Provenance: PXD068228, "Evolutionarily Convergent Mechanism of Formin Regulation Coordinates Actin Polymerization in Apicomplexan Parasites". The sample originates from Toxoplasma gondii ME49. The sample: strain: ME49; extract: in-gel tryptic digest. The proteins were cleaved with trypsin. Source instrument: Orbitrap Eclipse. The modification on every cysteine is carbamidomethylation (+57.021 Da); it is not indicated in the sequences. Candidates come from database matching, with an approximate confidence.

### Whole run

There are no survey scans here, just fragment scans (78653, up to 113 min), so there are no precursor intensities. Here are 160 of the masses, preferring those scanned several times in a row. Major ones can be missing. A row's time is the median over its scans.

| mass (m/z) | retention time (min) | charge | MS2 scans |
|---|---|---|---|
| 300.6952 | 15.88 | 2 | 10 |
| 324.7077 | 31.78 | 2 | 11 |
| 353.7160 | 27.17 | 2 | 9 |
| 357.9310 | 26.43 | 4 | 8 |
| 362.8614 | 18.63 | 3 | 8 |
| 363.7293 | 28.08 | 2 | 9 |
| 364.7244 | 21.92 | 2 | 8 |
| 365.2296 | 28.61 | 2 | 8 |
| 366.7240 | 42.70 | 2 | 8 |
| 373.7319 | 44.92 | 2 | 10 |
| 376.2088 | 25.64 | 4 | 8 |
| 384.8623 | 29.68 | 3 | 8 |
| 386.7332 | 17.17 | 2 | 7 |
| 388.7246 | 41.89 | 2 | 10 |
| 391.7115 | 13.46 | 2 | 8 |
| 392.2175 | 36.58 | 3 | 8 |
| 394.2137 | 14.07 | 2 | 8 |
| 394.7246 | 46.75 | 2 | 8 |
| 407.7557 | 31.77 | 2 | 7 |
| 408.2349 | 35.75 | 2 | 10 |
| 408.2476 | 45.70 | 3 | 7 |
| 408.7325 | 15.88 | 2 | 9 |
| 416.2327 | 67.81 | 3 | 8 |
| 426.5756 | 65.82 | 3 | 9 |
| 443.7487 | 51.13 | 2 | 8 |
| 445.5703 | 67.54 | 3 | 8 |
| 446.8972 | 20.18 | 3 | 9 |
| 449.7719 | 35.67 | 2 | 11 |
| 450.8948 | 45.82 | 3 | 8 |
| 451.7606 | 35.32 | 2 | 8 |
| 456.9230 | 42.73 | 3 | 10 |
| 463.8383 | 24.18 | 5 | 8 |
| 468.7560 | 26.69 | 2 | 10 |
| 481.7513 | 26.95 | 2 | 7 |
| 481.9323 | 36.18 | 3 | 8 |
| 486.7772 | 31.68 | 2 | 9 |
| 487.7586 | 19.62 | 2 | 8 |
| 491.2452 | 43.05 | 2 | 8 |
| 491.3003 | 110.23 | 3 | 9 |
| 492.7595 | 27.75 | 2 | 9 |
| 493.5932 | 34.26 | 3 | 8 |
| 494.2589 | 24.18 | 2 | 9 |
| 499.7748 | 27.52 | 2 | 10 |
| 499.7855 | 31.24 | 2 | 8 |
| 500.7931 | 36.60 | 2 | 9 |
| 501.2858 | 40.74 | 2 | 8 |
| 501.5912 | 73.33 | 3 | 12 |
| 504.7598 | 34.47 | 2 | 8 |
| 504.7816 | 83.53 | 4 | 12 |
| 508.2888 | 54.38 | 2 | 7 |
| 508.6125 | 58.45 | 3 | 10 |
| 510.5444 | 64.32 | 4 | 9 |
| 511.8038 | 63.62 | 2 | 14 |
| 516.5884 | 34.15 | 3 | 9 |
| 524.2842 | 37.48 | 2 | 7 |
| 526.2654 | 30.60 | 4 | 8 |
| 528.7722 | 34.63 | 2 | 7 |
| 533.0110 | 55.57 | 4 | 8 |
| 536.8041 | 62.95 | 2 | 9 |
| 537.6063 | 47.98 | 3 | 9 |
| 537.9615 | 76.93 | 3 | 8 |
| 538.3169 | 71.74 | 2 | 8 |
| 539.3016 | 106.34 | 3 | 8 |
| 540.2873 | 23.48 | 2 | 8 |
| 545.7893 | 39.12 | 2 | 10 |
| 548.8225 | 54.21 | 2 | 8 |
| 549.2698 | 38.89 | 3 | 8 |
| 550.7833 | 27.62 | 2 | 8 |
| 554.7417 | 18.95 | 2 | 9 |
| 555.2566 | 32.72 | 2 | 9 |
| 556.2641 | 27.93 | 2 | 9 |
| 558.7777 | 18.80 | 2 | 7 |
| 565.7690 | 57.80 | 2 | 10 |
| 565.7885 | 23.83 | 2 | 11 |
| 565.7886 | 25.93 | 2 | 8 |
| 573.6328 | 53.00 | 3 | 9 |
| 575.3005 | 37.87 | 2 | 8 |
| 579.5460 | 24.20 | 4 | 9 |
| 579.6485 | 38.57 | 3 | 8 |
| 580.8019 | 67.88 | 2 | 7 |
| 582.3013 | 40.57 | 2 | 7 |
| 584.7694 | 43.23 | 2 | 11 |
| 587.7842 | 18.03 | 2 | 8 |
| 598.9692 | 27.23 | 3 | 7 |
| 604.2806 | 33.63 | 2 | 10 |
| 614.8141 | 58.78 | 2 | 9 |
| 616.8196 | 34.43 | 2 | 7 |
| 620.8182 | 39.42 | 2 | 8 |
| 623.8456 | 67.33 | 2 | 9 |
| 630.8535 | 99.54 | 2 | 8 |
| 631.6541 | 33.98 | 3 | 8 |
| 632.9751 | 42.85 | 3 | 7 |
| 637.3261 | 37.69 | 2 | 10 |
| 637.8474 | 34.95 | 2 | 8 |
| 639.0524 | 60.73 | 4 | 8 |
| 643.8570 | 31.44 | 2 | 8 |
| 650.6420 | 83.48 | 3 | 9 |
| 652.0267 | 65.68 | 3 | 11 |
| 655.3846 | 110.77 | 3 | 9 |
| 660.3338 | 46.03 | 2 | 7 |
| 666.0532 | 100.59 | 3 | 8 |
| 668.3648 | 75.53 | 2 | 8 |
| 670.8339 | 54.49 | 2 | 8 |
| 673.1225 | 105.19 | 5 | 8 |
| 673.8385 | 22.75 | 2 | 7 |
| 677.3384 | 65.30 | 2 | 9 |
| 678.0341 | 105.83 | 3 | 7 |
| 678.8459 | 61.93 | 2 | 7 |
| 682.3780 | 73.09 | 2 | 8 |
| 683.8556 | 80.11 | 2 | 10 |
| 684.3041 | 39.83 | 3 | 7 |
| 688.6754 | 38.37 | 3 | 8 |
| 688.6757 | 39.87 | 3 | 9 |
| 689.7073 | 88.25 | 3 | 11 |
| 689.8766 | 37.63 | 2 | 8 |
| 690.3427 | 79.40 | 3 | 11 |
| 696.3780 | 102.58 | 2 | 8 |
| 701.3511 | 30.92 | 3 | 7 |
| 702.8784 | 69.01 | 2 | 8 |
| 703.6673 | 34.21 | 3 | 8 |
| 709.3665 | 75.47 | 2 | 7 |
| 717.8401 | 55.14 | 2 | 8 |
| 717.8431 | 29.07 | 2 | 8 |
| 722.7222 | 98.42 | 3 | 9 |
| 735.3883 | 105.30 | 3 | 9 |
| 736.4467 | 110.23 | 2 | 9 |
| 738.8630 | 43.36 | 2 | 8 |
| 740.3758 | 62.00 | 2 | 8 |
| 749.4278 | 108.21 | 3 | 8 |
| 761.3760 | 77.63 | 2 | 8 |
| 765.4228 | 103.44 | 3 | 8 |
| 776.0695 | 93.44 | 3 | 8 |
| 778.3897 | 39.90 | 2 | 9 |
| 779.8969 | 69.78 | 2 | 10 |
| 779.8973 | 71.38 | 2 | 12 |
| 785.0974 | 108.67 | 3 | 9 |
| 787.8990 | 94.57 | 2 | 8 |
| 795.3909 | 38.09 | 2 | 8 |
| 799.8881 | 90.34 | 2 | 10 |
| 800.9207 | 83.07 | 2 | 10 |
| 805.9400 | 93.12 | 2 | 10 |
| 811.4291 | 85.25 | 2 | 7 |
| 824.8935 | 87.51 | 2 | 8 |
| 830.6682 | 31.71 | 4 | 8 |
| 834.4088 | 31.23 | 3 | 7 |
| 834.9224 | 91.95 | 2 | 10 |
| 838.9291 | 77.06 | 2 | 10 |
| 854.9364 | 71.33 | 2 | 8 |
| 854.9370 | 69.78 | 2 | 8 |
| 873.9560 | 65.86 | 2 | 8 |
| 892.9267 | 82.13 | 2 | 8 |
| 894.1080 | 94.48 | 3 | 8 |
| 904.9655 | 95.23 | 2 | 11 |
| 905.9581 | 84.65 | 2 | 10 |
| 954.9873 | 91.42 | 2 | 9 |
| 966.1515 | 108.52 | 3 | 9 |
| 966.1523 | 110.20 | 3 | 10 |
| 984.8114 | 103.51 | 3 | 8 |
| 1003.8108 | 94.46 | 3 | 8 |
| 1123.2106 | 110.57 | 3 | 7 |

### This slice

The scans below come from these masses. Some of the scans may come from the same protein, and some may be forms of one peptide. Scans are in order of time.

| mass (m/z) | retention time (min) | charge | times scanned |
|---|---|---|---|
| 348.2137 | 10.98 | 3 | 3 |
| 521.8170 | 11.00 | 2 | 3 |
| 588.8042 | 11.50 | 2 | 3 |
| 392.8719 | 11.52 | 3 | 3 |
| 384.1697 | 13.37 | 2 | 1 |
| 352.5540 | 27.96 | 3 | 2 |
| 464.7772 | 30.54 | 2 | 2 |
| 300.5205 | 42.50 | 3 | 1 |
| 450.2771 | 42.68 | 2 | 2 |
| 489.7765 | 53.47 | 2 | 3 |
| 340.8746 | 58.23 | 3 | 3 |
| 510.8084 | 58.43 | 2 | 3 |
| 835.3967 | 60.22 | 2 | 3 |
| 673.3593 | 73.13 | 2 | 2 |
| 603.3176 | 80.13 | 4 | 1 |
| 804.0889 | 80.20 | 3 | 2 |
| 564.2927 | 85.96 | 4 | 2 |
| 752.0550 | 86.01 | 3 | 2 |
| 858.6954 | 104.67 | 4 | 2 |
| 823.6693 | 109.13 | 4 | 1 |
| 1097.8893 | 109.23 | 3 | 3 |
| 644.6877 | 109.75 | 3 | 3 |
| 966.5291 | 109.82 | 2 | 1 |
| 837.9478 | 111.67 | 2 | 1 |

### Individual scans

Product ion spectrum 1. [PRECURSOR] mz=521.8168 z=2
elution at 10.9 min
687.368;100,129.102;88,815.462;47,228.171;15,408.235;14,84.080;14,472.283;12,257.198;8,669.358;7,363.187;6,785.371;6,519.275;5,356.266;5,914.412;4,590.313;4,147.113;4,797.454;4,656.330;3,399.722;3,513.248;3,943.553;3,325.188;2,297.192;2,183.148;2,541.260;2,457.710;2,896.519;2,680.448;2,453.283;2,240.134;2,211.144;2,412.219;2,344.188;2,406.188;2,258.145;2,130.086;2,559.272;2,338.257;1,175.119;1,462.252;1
Matched peaks: y_1 (147.113), y_3 (363.187), y_4 (462.252), y_5 (519.275), y_6 (590.313), y_7 (687.368), y_7^2 (344.188), y_8 (815.462), y_8^2 (408.235), y_9 (943.553), y_9^2 (472.283), b_2 (228.171), b_3 (356.266), b_7 (680.448), b_9 (896.519), y_1-18 (129.102), y_1-17 (130.086), y_2-18 (258.145), y_7-18 (669.358), y_8-18 (797.454), y_8-17^2 (399.722), b_2-17 (211.144), b_3-18 (338.257), int(KK) (257.198), int(KPA) (297.192), int(PAGV) (325.188), int(PAGVS) (412.219), int(PAGVSE) (541.260), immonium K-17 (84.080)
Plausible peptides:
1. VKKPAGVSEK (prob. 0.99)
Protein: Nuclear factor NF3 (TGME49_260440, A0A125YQM3)

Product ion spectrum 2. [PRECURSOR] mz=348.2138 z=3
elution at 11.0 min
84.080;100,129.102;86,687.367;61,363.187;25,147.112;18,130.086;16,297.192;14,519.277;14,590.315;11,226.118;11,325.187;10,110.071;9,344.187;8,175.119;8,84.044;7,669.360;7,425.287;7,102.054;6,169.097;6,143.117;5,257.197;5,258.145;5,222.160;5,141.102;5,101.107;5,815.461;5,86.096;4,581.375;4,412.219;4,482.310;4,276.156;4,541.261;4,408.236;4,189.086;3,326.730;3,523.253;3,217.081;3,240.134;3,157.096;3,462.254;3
Same neutral mass as scan 1, at another charge and at about the same time. Recurring here: that scan's y_3, y_4, y_5, y_6, y_7, y_7^2, y_8 and y_8^2.
Matched peaks: y_1 (147.112), y_2 (276.156), y_3 (363.187), y_4 (462.254), y_5 (519.277), y_6 (590.315), y_7 (687.367), y_7^2 (344.187), y_8 (815.461), y_8^2 (408.236), b_6 (581.375), y_1-18 (129.102), y_1-17 (130.086), y_2-18 (258.145), y_7-18 (669.360), int(PAG) (226.118), int(KPA) (297.192), int(PAGV) (325.187), int(PAGVS) (412.219), int(KKPA) (425.287), int(PAGVSE) (541.261), immonium E-18 (84.044), immonium K-17 (84.080), immonium K (101.107), immonium E (102.054)
Plausible peptides:
1. VKKPAGVSEK (prob. 0.99)
Protein: Nuclear factor NF3 (TGME49_260440, A0A125YQM3)

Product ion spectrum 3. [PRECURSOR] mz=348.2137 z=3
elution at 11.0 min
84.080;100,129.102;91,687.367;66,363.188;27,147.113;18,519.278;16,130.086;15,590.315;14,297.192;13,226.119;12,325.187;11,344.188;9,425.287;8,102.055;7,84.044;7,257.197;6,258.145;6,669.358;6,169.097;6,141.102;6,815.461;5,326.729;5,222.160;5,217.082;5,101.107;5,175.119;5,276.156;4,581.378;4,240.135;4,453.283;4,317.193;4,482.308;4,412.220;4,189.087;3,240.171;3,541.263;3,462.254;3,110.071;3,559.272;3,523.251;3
Same neutral mass as scan 1, in a different charge state and at about the same time. The peaks in common include that scan's y_1, y_3, y_4, y_5, y_6, y_7, y_7^2 and y_8.
Matched peaks: y_1 (147.113), y_2 (276.156), y_3 (363.188), y_4 (462.254), y_5 (519.278), y_6 (590.315), y_7 (687.367), y_7^2 (344.188), y_8 (815.461), b_6 (581.378), y_1-18 (129.102), y_1-17 (130.086), y_2-18 (258.145), y_7-18 (669.358), int(PAG) (226.119), int(KPA) (297.192), int(PAGV) (325.187), int(PAGVS) (412.220), int(KKPA) (425.287), int(PAGVSE) (541.263), immonium E-18 (84.044), immonium K-17 (84.080), immonium K (101.107), immonium E (102.055)
Plausible peptides:
1. VKKPAGVSEK (prob. 0.99)
Protein: Nuclear factor NF3 (TGME49_260440, A0A125YQM3)

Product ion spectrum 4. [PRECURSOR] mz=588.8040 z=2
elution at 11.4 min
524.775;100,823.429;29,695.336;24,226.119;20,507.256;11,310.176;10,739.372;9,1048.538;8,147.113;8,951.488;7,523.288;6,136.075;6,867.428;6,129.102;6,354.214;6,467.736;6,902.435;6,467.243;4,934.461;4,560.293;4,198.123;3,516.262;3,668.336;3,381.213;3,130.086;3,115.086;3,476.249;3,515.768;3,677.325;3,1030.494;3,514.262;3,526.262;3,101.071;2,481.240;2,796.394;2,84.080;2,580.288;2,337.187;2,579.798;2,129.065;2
Matched peaks: y_1 (147.113), y_2 (310.176), y_3 (381.213), y_5 (523.288), y_7 (695.336), y_8 (823.429), y_9 (951.488), y_9^2 (476.249), y_10 (1048.538), y_10^2 (524.775), y_11^2 (560.293), b_2 (129.065), b_3 (226.119), b_9 (796.394), b_10 (867.428), b_11 (1030.494), y_1-18 (129.102), y_1-17 (130.086), y_7-18 (677.325), y_9-17 (934.461), y_9-18^2 (467.243), y_9-17^2 (467.736), y_10-18^2 (515.768), y_10-17^2 (516.262), a_2 (101.071), a_3 (198.123), parent-18^2 (579.798), parent-17^2 (580.288), int(PQK) (354.214), int(PQKGD) (526.262), immonium K-17 (84.080), immonium Y (136.075)
Plausible peptides:
1. GAPQKGDAAAYK (prob. 0.99)
Protein: Nuclear factor NF3 (TGME49_260440, A0A125YQM3)

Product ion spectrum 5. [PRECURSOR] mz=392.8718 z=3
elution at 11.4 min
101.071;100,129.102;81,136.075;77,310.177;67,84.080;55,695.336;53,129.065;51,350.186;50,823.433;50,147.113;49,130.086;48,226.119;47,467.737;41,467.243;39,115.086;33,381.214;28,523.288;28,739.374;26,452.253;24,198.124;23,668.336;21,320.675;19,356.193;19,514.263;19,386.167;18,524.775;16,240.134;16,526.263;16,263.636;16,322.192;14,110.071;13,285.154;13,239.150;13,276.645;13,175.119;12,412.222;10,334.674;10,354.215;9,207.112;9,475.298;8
The same neutral mass as scan 4, in a different charge state and at about the same time. Recurring here: scan 4's b_3, y_1, y_2, y_3, y_5, y_7, y_8 and y_10^2.
Matched peaks: y_1 (147.113), y_2 (310.177), y_3 (381.214), y_4 (452.253), y_5 (523.288), y_7 (695.336), y_8 (823.433), y_8^2 (412.222), y_10^2 (524.775), y_10^3 (350.186), b_2 (129.065), b_3 (226.119), y_1-18 (129.102), y_1-17 (130.086), y_9-18^2 (467.243), y_9-17^2 (467.737), a_2 (101.071), a_3 (198.124), int(PQK) (354.215), int(PQKGD) (526.263), immonium K-17 (84.080), immonium Y (136.075)
Plausible peptides:
1. GAPQKGDAAAYK (prob. 0.99)
Protein: Nuclear factor NF3 (TGME49_260440, A0A125YQM3)

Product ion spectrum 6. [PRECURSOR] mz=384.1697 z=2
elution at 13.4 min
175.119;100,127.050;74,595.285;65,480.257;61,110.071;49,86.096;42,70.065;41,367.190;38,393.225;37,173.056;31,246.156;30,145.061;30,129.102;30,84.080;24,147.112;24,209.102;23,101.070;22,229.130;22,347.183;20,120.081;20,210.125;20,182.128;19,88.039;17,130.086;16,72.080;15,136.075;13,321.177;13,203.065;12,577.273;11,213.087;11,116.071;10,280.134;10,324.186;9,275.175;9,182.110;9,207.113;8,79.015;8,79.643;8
Matched peaks: y_1 (175.119), y_2 (246.156), y_3 (393.225), y_4 (480.257), y_5 (595.285), b_2 (173.056), y_2-17 (229.130), y_5-18 (577.273), a_2 (145.061), int(DS) (203.065), immonium D (88.039), immonium F (120.081)
Plausible peptides:
1. GDDSFAR (prob. 0.99)
Protein: Serine/threonine-protein kinase WNG1 (ROP35, A0A7J6K7Y0)

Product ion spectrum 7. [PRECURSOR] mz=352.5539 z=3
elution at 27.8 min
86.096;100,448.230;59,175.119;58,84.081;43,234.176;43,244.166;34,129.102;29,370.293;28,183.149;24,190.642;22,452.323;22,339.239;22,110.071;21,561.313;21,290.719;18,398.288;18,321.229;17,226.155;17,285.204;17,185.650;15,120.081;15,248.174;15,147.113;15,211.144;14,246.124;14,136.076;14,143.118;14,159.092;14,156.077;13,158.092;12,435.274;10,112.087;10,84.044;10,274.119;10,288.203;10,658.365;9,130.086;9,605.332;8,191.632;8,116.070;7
Matched peaks: y_1 (175.119), y_3 (448.230), y_4 (561.313), y_5 (658.365), b_2 (285.204), b_3 (398.288), b_4^2 (248.174), y_1-17 (158.092), b_3-18^2 (190.642), a_3 (370.293), int(LP-28) (183.149), int(LP) (211.144), int(SW-28) (246.124), int(SW) (274.119), int(KLP) (339.239), int(KLPI) (452.323), immonium K-17 (84.081), immonium L/I (86.096), immonium R-17 (112.087), immonium W (159.092)
Plausible peptides:
1. RKLPISWR (prob. 0.99)
Protein: Serine/threonine-protein kinase WNG1 (ROP35, A0A7J6K7Y0)

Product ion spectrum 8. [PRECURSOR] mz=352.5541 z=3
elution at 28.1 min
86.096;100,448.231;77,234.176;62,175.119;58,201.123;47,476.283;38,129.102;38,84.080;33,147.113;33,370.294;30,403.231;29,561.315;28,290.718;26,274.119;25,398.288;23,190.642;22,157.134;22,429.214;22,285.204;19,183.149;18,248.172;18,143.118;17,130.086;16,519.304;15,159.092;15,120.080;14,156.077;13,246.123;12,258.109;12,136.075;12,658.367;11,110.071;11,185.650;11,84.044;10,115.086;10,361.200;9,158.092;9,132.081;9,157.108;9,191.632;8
The same precursor as scan 7 and at about the same time. The peaks in common include scan 7's b_2, b_3, b_4^2, y_1, y_3, y_4 and y_5.
Matched peaks: y_1 (175.119), y_2 (361.200), y_3 (448.231), y_4 (561.315), y_5 (658.367), b_2 (285.204), b_3 (398.288), b_4^2 (248.172), y_1-18 (157.108), y_1-17 (158.092), b_3-18^2 (190.642), a_3 (370.294), int(IS) (201.123), int(SW-28) (246.123), int(SW) (274.119), immonium K-17 (84.080), immonium L/I (86.096), immonium W (159.092)
Plausible peptides:
1. RKLPISWR (prob. 0.99)
Protein: Serine/threonine-protein kinase WNG1 (ROP35, A0A7J6K7Y0)

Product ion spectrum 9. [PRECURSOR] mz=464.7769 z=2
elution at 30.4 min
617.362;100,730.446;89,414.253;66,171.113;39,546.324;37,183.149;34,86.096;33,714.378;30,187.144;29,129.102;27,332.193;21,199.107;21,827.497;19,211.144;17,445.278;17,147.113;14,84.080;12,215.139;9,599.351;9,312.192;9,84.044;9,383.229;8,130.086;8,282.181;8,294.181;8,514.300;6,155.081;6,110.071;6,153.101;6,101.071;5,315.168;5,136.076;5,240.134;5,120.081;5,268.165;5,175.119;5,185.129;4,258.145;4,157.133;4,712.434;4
Matched peaks: y_1 (147.113), y_3 (332.193), y_4 (445.278), y_5 (546.324), y_6 (617.362), y_7 (730.446), y_8 (827.497), y_8^2 (414.253), b_2 (199.107), b_3 (312.192), b_4 (383.229), y_1-18 (129.102), y_1-17 (130.086), y_2-17 (258.145), y_3-17 (315.168), y_6-18 (599.351), y_7-18 (712.434), b_3-18 (294.181), a_2 (171.113), int(LA-28) (157.133), int(PL-28) (183.149), int(LA) (185.129), int(TL-28) (187.144), int(PL) (211.144), int(TL) (215.139), int(PLA) (282.181), immonium Q-17 (84.044), immonium K-17 (84.080), immonium L/I (86.096), immonium Q (101.071)
Plausible peptides:
1. TPLATLGQK (prob. 0.99)
Protein: Nuclear factor NF3 (TGME49_260440, A0A125YQM3)

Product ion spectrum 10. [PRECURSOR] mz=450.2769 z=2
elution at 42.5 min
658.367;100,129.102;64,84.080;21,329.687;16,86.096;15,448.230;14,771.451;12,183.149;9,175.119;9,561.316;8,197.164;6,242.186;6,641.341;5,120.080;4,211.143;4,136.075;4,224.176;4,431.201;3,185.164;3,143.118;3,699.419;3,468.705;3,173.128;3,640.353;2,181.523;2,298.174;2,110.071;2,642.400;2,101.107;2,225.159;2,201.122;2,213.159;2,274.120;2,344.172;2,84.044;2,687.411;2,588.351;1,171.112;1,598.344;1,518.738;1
Matched peaks: y_1 (175.119), y_3 (448.230), y_4 (561.316), y_5 (658.367), y_5^2 (329.687), y_6 (771.451), b_2 (242.186), y_2-17 (344.172), y_3-17 (431.201), y_5-18 (640.353), y_5-17 (641.341), b_2-18 (224.176), b_2-17 (225.159), a_1 (101.107), int(IS-28) (173.128), int(LP-28) (183.149), int(IS) (201.122), int(LP) (211.143), int(SW) (274.120), int(PIS) (298.174), immonium K-17 (84.080), immonium L/I (86.096)
Plausible peptides:
1. KLPISWR (prob. 0.50)
2. KLPLSWR (prob. 0.50)
Protein: Serine/threonine-protein kinase WNG1 (ROP35, A0A7J6K7Y0)

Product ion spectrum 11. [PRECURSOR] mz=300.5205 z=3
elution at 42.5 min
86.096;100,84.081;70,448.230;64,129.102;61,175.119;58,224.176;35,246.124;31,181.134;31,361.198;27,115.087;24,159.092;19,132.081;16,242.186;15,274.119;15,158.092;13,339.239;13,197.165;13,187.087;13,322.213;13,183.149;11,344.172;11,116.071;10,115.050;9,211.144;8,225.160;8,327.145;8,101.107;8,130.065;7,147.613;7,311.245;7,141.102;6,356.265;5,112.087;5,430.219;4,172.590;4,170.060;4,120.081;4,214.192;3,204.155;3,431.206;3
Matched peaks: y_1 (175.119), y_2 (361.198), y_3 (448.230), b_2 (242.186), b_3 (339.239), y_1-17 (158.092), y_2-17 (344.172), y_2-17^2 (172.590), y_3-18 (430.219), y_3-17 (431.206), b_2-18 (224.176), b_2-17 (225.160), b_3-17 (322.213), a_1 (101.107), a_2 (214.192), a_3 (311.245), int(LP-28) (183.149), int(LP) (211.144), int(SW-28) (246.124), int(SW) (274.119), immonium K-17 (84.081), immonium L/I (86.096), immonium R-17 (112.087), immonium W (159.092)
Plausible peptides:
1. KLPISWR (prob. 0.50)
2. KLPLSWR (prob. 0.50)
Protein: Serine/threonine-protein kinase WNG1 (ROP35, A0A7J6K7Y0)

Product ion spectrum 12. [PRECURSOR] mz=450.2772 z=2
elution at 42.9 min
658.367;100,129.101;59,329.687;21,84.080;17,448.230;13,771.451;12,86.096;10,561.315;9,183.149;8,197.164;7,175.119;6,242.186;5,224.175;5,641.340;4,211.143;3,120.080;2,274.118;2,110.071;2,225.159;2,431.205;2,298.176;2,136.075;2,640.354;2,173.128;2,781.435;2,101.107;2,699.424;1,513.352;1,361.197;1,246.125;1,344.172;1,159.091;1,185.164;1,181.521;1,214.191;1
Matched peaks: y_1 (175.119), y_2 (361.197), y_3 (448.230), y_4 (561.315), y_5 (658.367), y_5^2 (329.687), y_6 (771.451), b_2 (242.186), y_2-17 (344.172), y_3-17 (431.205), y_5-18 (640.354), y_5-17 (641.340), b_2-18 (224.175), b_2-17 (225.159), a_1 (101.107), a_2 (214.191), int(LP-28) (183.149), int(LP) (211.143), int(SW-28) (246.125), int(SW) (274.118), int(PIS) (298.176), immonium K-17 (84.080), immonium L/I (86.096), immonium W (159.091)
Plausible peptides:
1. KLPISWR (prob. 0.50)
2. KLPLSWR (prob. 0.50)
Protein: Serine/threonine-protein kinase WNG1 (ROP35, A0A7J6K7Y0)

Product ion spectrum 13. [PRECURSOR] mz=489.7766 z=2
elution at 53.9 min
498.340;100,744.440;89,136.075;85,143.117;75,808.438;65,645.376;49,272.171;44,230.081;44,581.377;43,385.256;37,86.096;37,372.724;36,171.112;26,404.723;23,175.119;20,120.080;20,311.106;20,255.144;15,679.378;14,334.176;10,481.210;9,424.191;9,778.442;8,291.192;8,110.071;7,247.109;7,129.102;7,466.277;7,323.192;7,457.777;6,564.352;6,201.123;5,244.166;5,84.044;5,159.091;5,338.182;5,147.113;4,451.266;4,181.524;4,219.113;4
Matched peaks: y_1 (175.119), y_2 (272.171), y_3 (385.256), y_4 (498.340), y_5 (645.376), y_5^2 (323.192), y_6 (808.438), y_6^2 (404.723), b_2 (171.112), b_3 (334.176), b_4 (481.210), y_2-17 (255.144), y_5-64 (581.377), y_5-64^2 (291.192), y_6-64 (744.440), y_6-64^2 (372.724), a_2 (143.117), parent-64^2 (457.777), int(YM(ox)) (311.106), int(YM(ox)I) (424.191), immonium L/I (86.096), immonium Y (136.075)
Plausible peptides:
1. AVYM(ox)ILPR (prob. 0.99)
Protein: Serine/threonine-protein kinase WNG1 (ROP35, A0A7J6K7Y0)
Probably co-isolated: EAVDILYR/2 at m/z 489.77, with y_2 (338.182), y_3 (451.266), y_4 (564.352), y_5 (679.378), y_6 (778.442)

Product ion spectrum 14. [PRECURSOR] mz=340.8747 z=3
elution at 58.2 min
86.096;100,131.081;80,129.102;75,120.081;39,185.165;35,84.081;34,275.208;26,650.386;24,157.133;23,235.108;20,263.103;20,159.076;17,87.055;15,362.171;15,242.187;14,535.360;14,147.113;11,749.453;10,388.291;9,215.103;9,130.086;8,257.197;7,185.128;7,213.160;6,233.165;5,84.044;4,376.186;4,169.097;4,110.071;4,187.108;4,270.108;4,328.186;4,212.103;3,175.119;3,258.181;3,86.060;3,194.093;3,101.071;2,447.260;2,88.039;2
Matched peaks: y_1 (147.113), y_2 (275.208), y_3 (388.291), y_4 (535.360), y_5 (650.386), y_6 (749.453), b_2 (159.076), y_1-18 (129.102), y_1-17 (130.086), y_2-18 (257.197), y_2-17 (258.181), a_2 (131.081), int(AL-28) (157.133), int(AL) (185.128), int(LV-28) (185.165), int(VD-28) (187.108), int(LV) (213.160), int(VD) (215.103), int(DF-28) (235.108), int(LK) (242.187), int(DF) (263.103), int(LVD) (328.186), int(VDF) (362.171), int(DFL) (376.186), immonium K-17 (84.081), immonium L/I (86.096), immonium D (88.039), immonium F (120.081)
Plausible peptides:
1. SALVDFLKK (prob. 0.99)
Protein: Nuclear factor NF3 (TGME49_260440, A0A125YQM3)

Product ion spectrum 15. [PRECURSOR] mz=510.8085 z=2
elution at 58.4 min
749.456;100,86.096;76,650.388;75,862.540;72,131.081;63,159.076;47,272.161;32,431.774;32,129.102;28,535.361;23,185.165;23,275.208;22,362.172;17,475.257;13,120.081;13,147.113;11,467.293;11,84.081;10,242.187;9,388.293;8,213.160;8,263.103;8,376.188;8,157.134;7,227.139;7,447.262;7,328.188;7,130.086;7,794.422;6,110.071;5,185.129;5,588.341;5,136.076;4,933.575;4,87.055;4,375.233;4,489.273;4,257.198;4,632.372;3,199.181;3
The same neutral mass as scan 14, in a different charge state and at about the same time. Recurring here: that scan's b_2, y_1, y_2, y_3, y_4, y_5 and y_6.
Matched peaks: y_1 (147.113), y_2 (275.208), y_3 (388.293), y_4 (535.361), y_5 (650.388), y_6 (749.456), y_6^2 (375.233), y_7 (862.540), y_7^2 (431.774), y_8 (933.575), y_8^2 (467.293), b_2 (159.076), b_3 (272.161), y_1-18 (129.102), y_1-17 (130.086), y_2-18 (257.198), y_5-18 (632.372), a_2 (131.081), int(AL-28) (157.134), int(AL) (185.129), int(LV-28) (185.165), int(LV) (213.160), int(LK) (242.187), int(DF) (263.103), int(LVD) (328.188), int(VDF) (362.172), int(DFL) (376.188), int(LVDF) (475.257), immonium K-17 (84.081), immonium L/I (86.096), immonium F (120.081)
Plausible peptides:
1. SALVDFLKK (prob. 0.99)
Protein: Nuclear factor NF3 (TGME49_260440, A0A125YQM3)

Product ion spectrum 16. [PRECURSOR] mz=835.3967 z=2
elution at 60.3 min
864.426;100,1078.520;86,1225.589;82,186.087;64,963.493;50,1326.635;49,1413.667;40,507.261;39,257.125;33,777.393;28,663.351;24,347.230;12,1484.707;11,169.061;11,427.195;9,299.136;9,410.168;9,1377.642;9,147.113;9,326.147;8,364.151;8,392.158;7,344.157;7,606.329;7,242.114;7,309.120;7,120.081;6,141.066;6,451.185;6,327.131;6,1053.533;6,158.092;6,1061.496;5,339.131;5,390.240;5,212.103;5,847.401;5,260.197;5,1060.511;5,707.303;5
Matched peaks: y_1 (147.113), y_2 (260.197), y_3 (347.230), y_4 (507.261), y_5 (606.329), y_6 (663.351), y_7 (777.393), y_8 (864.426), y_9 (963.493), y_10 (1078.520), y_11 (1225.589), y_12 (1326.635), y_13 (1413.667), y_14 (1484.707), b_2 (186.087), b_3 (257.125), b_4 (344.157), b_7 (707.303), y_8-17 (847.401), y_10-18 (1060.511), y_10-17 (1061.496), b_2-17 (169.061), b_4-18 (326.147), b_4-17 (327.131), b_5-18 (427.195), a_2 (158.092), int(TFD) (364.151), int(STFD) (451.185), immonium F (120.081)
Plausible peptides:
1. ANASTFDVSNGVCSLK (prob. 0.99)
Protein: Nuclear factor NF3 (TGME49_260440, A0A125YQM3)

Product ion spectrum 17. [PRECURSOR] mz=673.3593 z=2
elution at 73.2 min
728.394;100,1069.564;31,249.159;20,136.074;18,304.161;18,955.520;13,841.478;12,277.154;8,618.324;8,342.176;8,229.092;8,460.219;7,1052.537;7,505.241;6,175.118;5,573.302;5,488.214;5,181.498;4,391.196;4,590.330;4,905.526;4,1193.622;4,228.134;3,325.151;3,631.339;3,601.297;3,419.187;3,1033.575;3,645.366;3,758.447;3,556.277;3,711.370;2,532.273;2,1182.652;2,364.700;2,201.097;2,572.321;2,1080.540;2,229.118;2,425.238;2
Matched peaks: y_1 (175.118), y_2 (304.161), y_3 (419.187), y_4 (532.273), y_5 (631.339), y_6 (728.394), y_6^2 (364.700), y_7 (841.478), y_8 (955.520), y_9 (1069.564), y_10 (1182.652), b_2 (277.154), b_3 (391.196), b_4 (505.241), b_5 (618.324), y_6-17 (711.370), y_9-17 (1052.537), b_4-17 (488.214), b_5-17 (601.297), a_2 (249.159), a_5 (590.330), int(NN-28) (201.097), int(LN) (228.134), int(NN) (229.092), int(LD) (229.118), int(LNN) (342.176), int(PVLD) (425.238), immonium Y (136.074)
Plausible peptides:
1. YLNNLPVLDER (prob. 0.99)
Protein: Serine/threonine-protein kinase WNG1 (ROP35, A0A7J6K7Y0)

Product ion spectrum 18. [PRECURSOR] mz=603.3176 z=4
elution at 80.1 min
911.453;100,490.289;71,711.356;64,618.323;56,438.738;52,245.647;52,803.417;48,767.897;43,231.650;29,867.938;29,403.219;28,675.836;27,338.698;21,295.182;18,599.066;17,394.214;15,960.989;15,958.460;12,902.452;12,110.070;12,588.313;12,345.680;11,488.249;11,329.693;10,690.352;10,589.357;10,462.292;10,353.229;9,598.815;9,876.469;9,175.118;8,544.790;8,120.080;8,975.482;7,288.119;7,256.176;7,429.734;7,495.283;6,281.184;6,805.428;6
Matched peaks: y_1 (175.118), y_5 (690.352), y_5^2 (345.680), y_8 (975.482), y_8^2 (488.249), y_9^2 (544.790), y_10^2 (618.323), y_11^2 (675.836), y_12^2 (711.356), y_13^2 (767.897), y_14^2 (803.417), y_15^2 (867.938), y_16^2 (911.453), y_17^2 (960.989), b_2 (256.176), b_3 (353.229), b_4 (490.289), b_4^2 (245.647), b_5 (589.357), b_5^2 (295.182), b_6^2 (338.698), b_7 (805.428), b_7^2 (403.219), b_8 (876.469), b_8^2 (438.738), b_9^2 (495.283), b_11^2 (588.313), y_8-17 (958.460), y_16-18^2 (902.452), b_2-17^2 (120.080), b_6-18^2 (329.693), b_7-18^2 (394.214), b_8-18^2 (429.734), a_4 (462.292), parent-18^4 (598.815), parent-17^4 (599.066), int(SEA) (288.119), immonium H (110.070)
Plausible peptides:
1. RVPHVSEALADFIGLDEETRR (prob. 0.99)
Protein: Serine/threonine-protein kinase WNG1 (ROP35, A0A7J6K7Y0)

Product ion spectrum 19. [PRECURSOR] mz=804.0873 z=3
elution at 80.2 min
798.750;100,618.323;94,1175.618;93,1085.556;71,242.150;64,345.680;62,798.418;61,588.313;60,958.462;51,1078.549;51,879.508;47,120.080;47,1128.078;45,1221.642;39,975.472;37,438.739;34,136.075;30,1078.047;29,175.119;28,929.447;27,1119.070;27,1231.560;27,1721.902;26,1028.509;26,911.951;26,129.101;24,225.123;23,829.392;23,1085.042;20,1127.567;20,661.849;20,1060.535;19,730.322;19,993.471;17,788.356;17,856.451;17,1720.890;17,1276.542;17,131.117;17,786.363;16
Same neutral mass as scan 18, at another charge and at about the same time. The peaks in common include that scan's b_8^2, b_11^2, y_1, y_5^2, y_8 and y_10^2.
Matched peaks: y_1 (175.119), y_5^2 (345.680), y_8 (975.472), y_10^2 (618.323), y_19^2 (1078.047), y_20^2 (1127.567), b_8^2 (438.739), b_11 (1175.618), b_11^2 (588.313), b_12^2 (661.849), b_16 (1720.890), y_6-17 (788.356), y_8-17 (958.462), y_20-17^2 (1119.070), b_2-17^2 (120.080), parent-17^3 (798.418), parent-17^3 13C (798.750), y_19^2 13C (1078.549), y_20^2 13C (1128.078), b_16 13C (1721.902)
Plausible peptides:
1. RVPHVSEALADFIGLDEETRR (prob. 0.90)
Protein: Serine/threonine-protein kinase WNG1 (ROP35, A0A7J6K7Y0)

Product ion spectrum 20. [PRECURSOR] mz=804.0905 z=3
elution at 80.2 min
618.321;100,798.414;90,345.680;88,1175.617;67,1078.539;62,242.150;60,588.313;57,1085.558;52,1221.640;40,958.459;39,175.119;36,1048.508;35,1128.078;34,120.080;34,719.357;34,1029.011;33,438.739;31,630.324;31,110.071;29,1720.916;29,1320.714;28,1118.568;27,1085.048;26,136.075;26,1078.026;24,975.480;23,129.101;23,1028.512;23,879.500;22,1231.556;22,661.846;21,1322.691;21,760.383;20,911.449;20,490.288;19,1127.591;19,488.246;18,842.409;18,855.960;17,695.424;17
Same neutral mass as scan 18, at another charge and at about the same time. Shared peaks include scan 18's b_8^2, b_11^2, y_1, y_5^2, y_8, y_8^2, y_10^2 and y_16^2.
Matched peaks: y_1 (175.119), y_5^2 (345.680), y_8 (975.480), y_8^2 (488.246), y_10^2 (618.321), y_16^2 (911.449), y_20^2 (1127.591), b_4 (490.288), b_8^2 (438.739), b_11 (1175.617), b_11^2 (588.313), b_12 (1322.691), b_12^2 (661.846), b_16 (1720.916), b_20^2 (1118.568), y_8-17 (958.459), b_2-17^2 (120.080), parent-17^3 (798.414), immonium H (110.071)
Plausible peptides:
1. RVPHVSEALADFIGLDEETRR (prob. 0.99)
Protein: Serine/threonine-protein kinase WNG1 (ROP35, A0A7J6K7Y0)

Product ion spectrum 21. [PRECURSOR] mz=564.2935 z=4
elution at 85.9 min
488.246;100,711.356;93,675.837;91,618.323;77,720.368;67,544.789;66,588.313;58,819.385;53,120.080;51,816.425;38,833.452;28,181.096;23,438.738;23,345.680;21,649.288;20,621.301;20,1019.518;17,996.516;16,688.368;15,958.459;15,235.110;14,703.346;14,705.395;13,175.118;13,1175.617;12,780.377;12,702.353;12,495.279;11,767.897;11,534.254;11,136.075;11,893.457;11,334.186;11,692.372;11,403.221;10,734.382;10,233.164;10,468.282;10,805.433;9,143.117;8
Against scan 19, this peptide measures about 156.10 Da lighter. Shared peaks include scan 19's y_1, y_5^2 and y_10^2. Shifted by that mass: scan 19's b_11 to 1019.518 (b_10 here).
Matched peaks: y_1 (175.118), y_5^2 (345.680), y_8^2 (488.246), y_9^2 (544.789), y_10^2 (618.323), y_11^2 (675.837), y_12^2 (711.356), y_13^2 (767.897), b_3 (334.186), b_7 (720.368), b_8 (833.452), b_10 (1019.518), y_8-17 (958.459), b_7-18 (702.353), a_7 (692.372), int(PHVSEA) (621.301), immonium F (120.080)
Plausible peptides:
1. VPHVSEALADFIGLDEETRR (prob. 0.90)
Protein: Serine/threonine-protein kinase WNG1 (ROP35, A0A7J6K7Y0)

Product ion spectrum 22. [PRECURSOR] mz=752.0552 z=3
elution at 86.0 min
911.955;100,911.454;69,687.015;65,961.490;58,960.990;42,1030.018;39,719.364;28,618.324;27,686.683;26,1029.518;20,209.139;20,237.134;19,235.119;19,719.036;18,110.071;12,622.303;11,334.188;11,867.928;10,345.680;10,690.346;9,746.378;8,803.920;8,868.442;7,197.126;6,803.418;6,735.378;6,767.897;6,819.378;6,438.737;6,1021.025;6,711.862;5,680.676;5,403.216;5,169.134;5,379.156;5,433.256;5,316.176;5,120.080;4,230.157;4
The same neutral mass as scan 21, at another charge and at about the same time. Shared peaks include that scan's b_3, y_5^2, y_10^2 and y_13^2.
Matched peaks: y_5 (690.346), y_5^2 (345.680), y_10^2 (618.324), y_13^2 (767.897), y_14^2 (803.418), y_15^2 (867.928), y_16^2 (911.454), y_17^2 (960.990), y_18^2 (1029.518), y_18^3 (686.683), y_19^3 (719.036), b_2 (197.126), b_3 (334.188), b_4 (433.256), b_17^2 (911.955), b_3-18 (316.176), a_2 (169.134), parent-17^3 (746.378), int(HV-28) (209.139), int(PH) (235.119), int(HV) (237.134), immonium H (110.071), immonium F (120.080), y_19^3 13C (719.364), y_14^2 13C (803.920), y_17^2 13C (961.490), y_18^2 13C (1030.018)
Plausible peptides:
1. VPHVSEALADFIGLDEETRR (prob. 0.90)
Protein: Serine/threonine-protein kinase WNG1 (ROP35, A0A7J6K7Y0)

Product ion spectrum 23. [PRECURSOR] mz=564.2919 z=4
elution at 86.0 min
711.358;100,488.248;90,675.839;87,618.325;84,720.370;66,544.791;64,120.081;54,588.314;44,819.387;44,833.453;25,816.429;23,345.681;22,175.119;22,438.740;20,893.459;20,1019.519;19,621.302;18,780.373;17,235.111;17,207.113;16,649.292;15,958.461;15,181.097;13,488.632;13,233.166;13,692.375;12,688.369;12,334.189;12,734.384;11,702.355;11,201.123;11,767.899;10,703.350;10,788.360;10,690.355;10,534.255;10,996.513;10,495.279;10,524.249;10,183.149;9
Same neutral mass as scan 22, at another charge and at about the same time. The peaks in common include scan 22's b_3, y_5, y_5^2, y_10^2 and y_13^2.
Matched peaks: y_1 (175.119), y_5 (690.355), y_5^2 (345.681), y_8^2 (488.248), y_9^2 (544.791), y_10^2 (618.325), y_11^2 (675.839), y_12^2 (711.358), y_13^2 (767.899), b_3 (334.189), b_7 (720.370), b_8 (833.453), b_10 (1019.519), y_6-17 (788.360), y_8-17 (958.461), b_7-18 (702.355), a_7 (692.375), int(PHVSEA) (621.302), immonium F (120.081)
Plausible peptides:
1. VPHVSEALADFIGLDEETRR (prob. 0.90)
Protein: Serine/threonine-protein kinase WNG1 (ROP35, A0A7J6K7Y0)

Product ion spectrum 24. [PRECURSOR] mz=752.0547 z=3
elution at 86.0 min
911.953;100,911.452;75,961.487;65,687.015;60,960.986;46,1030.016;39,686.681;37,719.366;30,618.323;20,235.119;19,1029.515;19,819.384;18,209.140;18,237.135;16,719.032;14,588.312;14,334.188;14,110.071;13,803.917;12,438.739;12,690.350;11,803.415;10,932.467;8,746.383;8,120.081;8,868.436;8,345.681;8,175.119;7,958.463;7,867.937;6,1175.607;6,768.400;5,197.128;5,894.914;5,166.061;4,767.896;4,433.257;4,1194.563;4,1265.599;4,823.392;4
Same precursor as scan 22 and at about the same time. Shared peaks include scan 22's y_13^2, y_14^2, y_15^2, y_16^2, y_17^2, y_18^2, y_18^3 and y_19^3.
Matched peaks: y_1 (175.119), y_5 (690.350), y_5^2 (345.681), y_10^2 (618.323), y_13^2 (767.896), y_14^2 (803.415), y_15^2 (867.937), y_16^2 (911.452), y_17^2 (960.986), y_18^2 (1029.515), y_18^3 (686.681), y_19^3 (719.032), b_2 (197.128), b_3 (334.188), b_4 (433.257), b_17^2 (911.953), y_8-17 (958.463), parent-17^3 (746.383), int(HV-28) (209.140), int(PH) (235.119), int(HV) (237.135), immonium H (110.071), immonium F (120.081), y_18^3 13C (687.015), y_19^3 13C (719.366), y_13^2 13C (768.400), y_14^2 13C (803.917), y_15^2 13C (868.436), y_17^2 13C (961.487), y_18^2 13C (1030.016)
Plausible peptides:
1. VPHVSEALADFIGLDEETRR (prob. 0.99)
Protein: Serine/threonine-protein kinase WNG1 (ROP35, A0A7J6K7Y0)

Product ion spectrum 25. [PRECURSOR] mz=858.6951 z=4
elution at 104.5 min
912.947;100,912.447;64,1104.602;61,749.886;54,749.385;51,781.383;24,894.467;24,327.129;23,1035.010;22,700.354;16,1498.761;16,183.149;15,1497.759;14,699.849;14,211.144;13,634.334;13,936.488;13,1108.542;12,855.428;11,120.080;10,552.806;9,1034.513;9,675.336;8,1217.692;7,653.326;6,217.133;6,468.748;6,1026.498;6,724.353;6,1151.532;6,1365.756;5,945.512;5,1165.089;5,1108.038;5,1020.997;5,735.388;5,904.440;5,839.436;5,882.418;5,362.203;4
Matched peaks: y_4 (362.203), y_6 (653.326), y_7 (724.353), y_8 (781.383), y_9 (894.467), y_11 (1104.602), y_11^2 (552.806), y_12 (1217.692), b_8 (945.512), b_11^2 (634.334), b_12^2 (699.849), b_13 (1497.759), b_13^2 (749.385), b_15^2 (855.428), b_16^2 (912.447), b_18^2 (1034.513), b_19^2 (1108.038), int(LP-28) (183.149), int(LP) (211.144), int(PDN) (327.129), immonium F (120.080), b_12^2 13C (700.354), b_13^2 13C (749.886), b_16^2 13C (912.947), b_18^2 13C (1035.010), b_19^2 13C (1108.542), b_13 13C (1498.761)
Plausible peptides:
1. RLVYEVNAHANMVPDNPFFLPIIGAYQGASK (prob. 0.90)
Protein: Serine/threonine-protein kinase WNG1 (ROP35, A0A7J6K7Y0)

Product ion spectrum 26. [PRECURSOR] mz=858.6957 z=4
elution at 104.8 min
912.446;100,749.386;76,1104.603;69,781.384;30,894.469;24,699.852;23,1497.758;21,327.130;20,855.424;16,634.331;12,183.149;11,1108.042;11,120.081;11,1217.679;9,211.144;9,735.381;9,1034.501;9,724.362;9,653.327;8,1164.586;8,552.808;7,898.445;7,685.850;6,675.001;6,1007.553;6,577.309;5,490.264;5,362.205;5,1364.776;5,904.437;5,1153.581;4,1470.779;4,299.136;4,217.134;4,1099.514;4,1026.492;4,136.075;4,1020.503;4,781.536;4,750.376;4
Same precursor as scan 25 and at about the same time. The peaks in common include that scan's y_4, y_6, y_7, y_8, y_9, y_11, y_11^2 and y_12.
Matched peaks: y_4 (362.205), y_5 (490.264), y_6 (653.327), y_7 (724.362), y_8 (781.384), y_9 (894.469), y_10 (1007.553), y_11 (1104.603), y_11^2 (552.808), y_12 (1217.679), b_10^2 (577.309), b_11^2 (634.331), b_12^2 (699.852), b_13 (1497.758), b_13^2 (749.386), b_15^2 (855.424), b_16^2 (912.446), b_18^2 (1034.501), b_19^2 (1108.042), b_20^2 (1164.586), int(LP-28) (183.149), int(LP) (211.144), int(PDN) (327.130), immonium F (120.081), immonium Y (136.075)
Plausible peptides:
1. RLVYEVNAHANMVPDNPFFLPIIGAYQGASK (prob. 0.99)
Protein: Serine/threonine-protein kinase WNG1 (ROP35, A0A7J6K7Y0)

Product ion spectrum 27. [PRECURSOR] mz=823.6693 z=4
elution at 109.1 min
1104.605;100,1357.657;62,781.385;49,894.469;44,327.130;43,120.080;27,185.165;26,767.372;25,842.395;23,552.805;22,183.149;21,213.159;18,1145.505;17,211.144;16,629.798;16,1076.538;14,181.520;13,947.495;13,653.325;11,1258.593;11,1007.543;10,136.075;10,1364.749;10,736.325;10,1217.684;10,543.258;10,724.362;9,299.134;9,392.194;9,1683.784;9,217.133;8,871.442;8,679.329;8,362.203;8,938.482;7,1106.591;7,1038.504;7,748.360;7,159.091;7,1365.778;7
Relative to scan 25, this peptide measures about 140.10 Da lighter. Shared peaks include scan 25's y_4, y_6, y_7, y_8, y_9, y_11, y_11^2 and y_12. Moved by the same mass, divided by the ion's charge: scan 25's b_12^2 to 629.798 (b_11^2 here), b_13 to 1357.657 (b_12 here), b_13^2 to 679.329 (b_12^2 here), b_16^2 to 842.395 (b_15^2 here).
Matched peaks: y_4 (362.203), y_6 (653.325), y_7 (724.362), y_8 (781.385), y_9 (894.469), y_10 (1007.543), y_11 (1104.605), y_11^2 (552.805), y_12 (1217.684), y_13 (1364.749), b_2 (213.159), b_11 (1258.593), b_11^2 (629.798), b_12 (1357.657), b_12^2 (679.329), b_15 (1683.784), b_15^2 (842.395), a_2 (185.165), int(LP-28) (183.149), int(LP) (211.144), int(PDN) (327.130), int(PFF) (392.194), immonium F (120.080), immonium Y (136.075)
Plausible peptides:
1. LVYEVNAHANM(ox)VPDNPFFLPIIGAYQGASK (prob. 0.90)
Protein: Serine/threonine-protein kinase WNG1 (ROP35, A0A7J6K7Y0)

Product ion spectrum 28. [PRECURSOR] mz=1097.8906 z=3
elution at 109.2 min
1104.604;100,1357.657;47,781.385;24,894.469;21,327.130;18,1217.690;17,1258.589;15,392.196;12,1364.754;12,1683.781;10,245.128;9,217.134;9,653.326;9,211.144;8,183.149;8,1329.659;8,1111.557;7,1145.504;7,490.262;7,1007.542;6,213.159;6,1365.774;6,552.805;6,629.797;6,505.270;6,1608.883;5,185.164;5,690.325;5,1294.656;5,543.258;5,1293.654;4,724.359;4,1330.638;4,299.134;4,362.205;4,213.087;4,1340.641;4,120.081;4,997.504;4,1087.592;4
Same neutral mass as scan 27, in a different charge state and at about the same time. The peaks in common include scan 27's y_7, y_8, y_9, y_10, y_11, y_11^2, y_12 and y_13.
Matched peaks: y_4 (362.205), y_5 (490.262), y_6 (653.326), y_7 (724.359), y_8 (781.385), y_9 (894.469), y_10 (1007.542), y_11 (1104.604), y_11^2 (552.805), y_12 (1217.690), y_13 (1364.754), y_15 (1608.883), b_2 (213.159), b_4 (505.270), b_9 (997.504), b_10 (1111.557), b_11 (1258.589), b_11^2 (629.797), b_12 (1357.657), b_15 (1683.781), y_11-17 (1087.592), b_12-64 (1293.654), b_12-17 (1340.641), a_2 (185.164), a_12 (1329.659), int(LP-28) (183.149), int(LP) (211.144), int(PD) (213.087), int(PF-28) (217.134), int(PF) (245.128), int(PDN) (327.130), int(PFF) (392.196), immonium F (120.081), b_12-64 13C (1294.656)
Plausible peptides:
1. LVYEVNAHANM(ox)VPDNPFFLPIIGAYQGASK (prob. 0.99)
Protein: Serine/threonine-protein kinase WNG1 (ROP35, A0A7J6K7Y0)

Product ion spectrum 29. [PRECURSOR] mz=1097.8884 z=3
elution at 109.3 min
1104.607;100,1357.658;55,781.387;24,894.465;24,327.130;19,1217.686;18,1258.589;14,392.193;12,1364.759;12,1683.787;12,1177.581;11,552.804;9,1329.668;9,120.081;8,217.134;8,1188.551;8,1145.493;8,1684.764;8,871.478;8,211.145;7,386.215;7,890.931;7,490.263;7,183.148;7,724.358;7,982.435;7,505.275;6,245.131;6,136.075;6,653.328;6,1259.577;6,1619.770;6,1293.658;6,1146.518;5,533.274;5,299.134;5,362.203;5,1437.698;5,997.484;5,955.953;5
Same neutral mass as scan 27, in a different charge state and at about the same time. Recurring here: that scan's y_6, y_7, y_8, y_9, y_11, y_11^2, y_12 and y_13.
Matched peaks: y_4 (362.203), y_5 (490.263), y_6 (653.328), y_7 (724.358), y_8 (781.387), y_9 (894.465), y_11 (1104.607), y_11^2 (552.804), y_12 (1217.686), y_13 (1364.759), b_4 (505.275), b_11 (1258.589), b_12 (1357.658), b_15 (1683.787), b_16^2 (890.931), b_12-64 (1293.658), b_13-17 (1437.698), b_17-17^2 (955.953), a_12 (1329.668), int(LP-28) (183.148), int(LP) (211.145), int(PF-28) (217.134), int(PF) (245.131), int(PDN) (327.130), immonium F (120.081), immonium Y (136.075)
Plausible peptides:
1. LVYEVNAHANM(ox)VPDNPFFLPIIGAYQGASK (prob. 0.90)
Protein: Serine/threonine-protein kinase WNG1 (ROP35, A0A7J6K7Y0)

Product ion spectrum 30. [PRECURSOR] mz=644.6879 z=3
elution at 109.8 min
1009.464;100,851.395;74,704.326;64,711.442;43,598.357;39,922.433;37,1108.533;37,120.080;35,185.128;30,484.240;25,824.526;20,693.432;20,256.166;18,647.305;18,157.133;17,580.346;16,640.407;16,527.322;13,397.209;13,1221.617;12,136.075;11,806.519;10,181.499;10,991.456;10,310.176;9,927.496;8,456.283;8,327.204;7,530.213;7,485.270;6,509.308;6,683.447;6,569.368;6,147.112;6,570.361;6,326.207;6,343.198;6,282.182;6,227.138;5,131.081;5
Matched peaks: y_1 (147.112), y_2 (310.176), y_3 (397.209), y_4 (484.240), y_5 (647.305), y_6 (704.326), y_7 (851.395), y_8 (922.433), y_9 (1009.464), y_10 (1108.533), y_11 (1221.617), b_2 (185.128), b_3 (256.166), b_7 (598.357), b_8 (711.442), b_9 (824.526), y_9-18 (991.456), b_7-18 (580.346), b_8-18 (693.432), b_9-18 (806.519), a_2 (157.133), a_7 (570.361), a_8 (683.447), int(AALA) (327.204), int(LATG) (343.198), immonium F (120.080), immonium Y (136.075)
Plausible peptides:
1. IAALATGLLVSAFGYSSYK (prob. 0.99)
Protein: Serine/threonine-protein kinase WNG1 (ROP35, A0A7J6K7Y0)

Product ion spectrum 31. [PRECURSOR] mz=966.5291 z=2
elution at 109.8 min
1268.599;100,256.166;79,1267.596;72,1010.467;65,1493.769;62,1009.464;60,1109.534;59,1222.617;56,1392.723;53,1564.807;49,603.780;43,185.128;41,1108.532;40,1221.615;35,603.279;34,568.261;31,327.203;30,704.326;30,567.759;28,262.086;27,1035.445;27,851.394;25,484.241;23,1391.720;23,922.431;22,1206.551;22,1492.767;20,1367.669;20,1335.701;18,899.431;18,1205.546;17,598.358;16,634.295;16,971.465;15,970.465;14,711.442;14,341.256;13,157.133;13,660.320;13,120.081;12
The same neutral mass as scan 30, in a different charge state and at about the same time. The peaks in common include scan 30's b_8, y_4, y_6, y_7, y_8, y_9, y_10 and y_11.
Matched peaks: y_4 (484.241), y_6 (704.326), y_7 (851.394), y_8 (922.431), y_9 (1009.464), y_10 (1108.532), y_11 (1221.615), y_13 (1391.720), y_14 (1492.767), b_2 (185.128), b_3 (256.166), b_7 (598.358), b_8 (711.442), a_2 (157.133), int(AALA) (327.203), immonium F (120.081), y_9 13C (1010.467)
Plausible peptides:
1. IAALATGLLVSAFGYSSYK (prob. 0.98)
Protein: Serine/threonine-protein kinase WNG1 (ROP35, A0A7J6K7Y0)
Probably co-isolated: NM(ox)ITGTSQADVALLVVPAEAGGFEGAFSK/3 at m/z 966.15, with b_2 (262.086), y_9 (899.431), y_10 (970.465), b_10 (1035.445), b_12 (1205.546), y_13 (1267.596)

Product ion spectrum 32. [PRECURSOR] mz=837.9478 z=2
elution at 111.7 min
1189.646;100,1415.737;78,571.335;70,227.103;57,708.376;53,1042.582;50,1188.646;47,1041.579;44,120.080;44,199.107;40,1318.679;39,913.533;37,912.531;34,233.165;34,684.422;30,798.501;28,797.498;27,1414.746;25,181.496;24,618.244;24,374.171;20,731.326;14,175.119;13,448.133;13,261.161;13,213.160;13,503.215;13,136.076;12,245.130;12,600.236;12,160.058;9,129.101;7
Matched peaks: y_1 (175.119), y_4 (571.335), y_5 (684.422), y_6 (797.498), y_7 (912.531), y_8 (1041.579), y_9 (1188.646), y_11 (1414.746), b_2 (261.161), a_2 (233.165), int(FPE) (374.171), int(PEFE) (503.215), int(PEFED) (618.244), int(PEFEDI) (731.326), immonium F (120.080), y_7 13C (913.533), y_8 13C (1042.582)
Plausible peptides:
1. LFPEFEDILPWLR (prob. 0.99)
Protein: Serine/threonine-protein kinase WNG1 (ROP35, A0A7J6K7Y0)

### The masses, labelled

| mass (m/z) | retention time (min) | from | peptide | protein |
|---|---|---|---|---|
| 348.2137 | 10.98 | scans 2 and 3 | VKKPAGVSEK | Nuclear factor NF3 (A0A125YQM3) |
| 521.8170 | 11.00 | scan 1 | VKKPAGVSEK | Nuclear factor NF3 (A0A125YQM3) |
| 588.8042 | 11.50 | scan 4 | GAPQKGDAAAYK | Nuclear factor NF3 (A0A125YQM3) |
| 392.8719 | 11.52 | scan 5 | GAPQKGDAAAYK | Nuclear factor NF3 (A0A125YQM3) |
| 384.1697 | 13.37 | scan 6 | GDDSFAR | ROP35 |
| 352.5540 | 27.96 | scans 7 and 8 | RKLPISWR | ROP35 |
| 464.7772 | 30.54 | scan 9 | TPLATLGQK | Nuclear factor NF3 (A0A125YQM3) |
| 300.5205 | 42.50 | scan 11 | KLPISWR (I or L uncertain) | ROP35 |
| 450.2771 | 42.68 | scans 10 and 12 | KLPISWR (I or L uncertain) | ROP35 |
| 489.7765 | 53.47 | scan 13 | AVYM(ox)ILPR | ROP35 |
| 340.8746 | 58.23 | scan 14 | SALVDFLKK | Nuclear factor NF3 (A0A125YQM3) |
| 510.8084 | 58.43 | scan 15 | SALVDFLKK | Nuclear factor NF3 (A0A125YQM3) |
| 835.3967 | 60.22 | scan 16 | ANASTFDVSNGVCSLK | Nuclear factor NF3 (A0A125YQM3) |
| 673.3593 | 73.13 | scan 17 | YLNNLPVLDER | ROP35 |
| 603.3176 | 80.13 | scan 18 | RVPHVSEALADFIGLDEETRR | ROP35 |
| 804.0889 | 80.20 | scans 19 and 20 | RVPHVSEALADFIGLDEETRR | ROP35 |
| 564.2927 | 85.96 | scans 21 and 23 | VPHVSEALADFIGLDEETRR | ROP35 |
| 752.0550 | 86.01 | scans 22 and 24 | VPHVSEALADFIGLDEETRR | ROP35 |
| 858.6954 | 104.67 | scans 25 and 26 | RLVYEVNAHANMVPDNPFFLPIIGAYQGASK | ROP35 |
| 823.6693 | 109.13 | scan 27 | LVYEVNAHANM(ox)VPDNPFFLPIIGAYQGASK | ROP35 |
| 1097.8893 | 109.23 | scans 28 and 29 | LVYEVNAHANM(ox)VPDNPFFLPIIGAYQGASK | ROP35 |
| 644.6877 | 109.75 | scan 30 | IAALATGLLVSAFGYSSYK | ROP35 |
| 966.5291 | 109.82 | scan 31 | IAALATGLLVSAFGYSSYK | ROP35 |
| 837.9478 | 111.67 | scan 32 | LFPEFEDILPWLR | ROP35 |

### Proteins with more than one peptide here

- Scans 1, 2, 3, 4, 5, 9, 14, 15 and 16: 5 peptides of Nuclear factor NF3 (TGME49_260440, A0A125YQM3). These scans cover residues 247-267, 271-289 and 296-311 of its 311 residues.
- Scans 6, 7, 8, 10, 11, 12, 13, 17, 18, 19, 20, 21, 22, 23, 24, 25, 26, 27, 28, 29, 30, 31 and 32: 11 peptides of Serine/threonine-protein kinase WNG1 (ROP35, A0A7J6K7Y0). These scans cover residues 264-270, 294-312, 329-336, 338-361, 369-389, 406-436 and 438-445 of its 640 residues.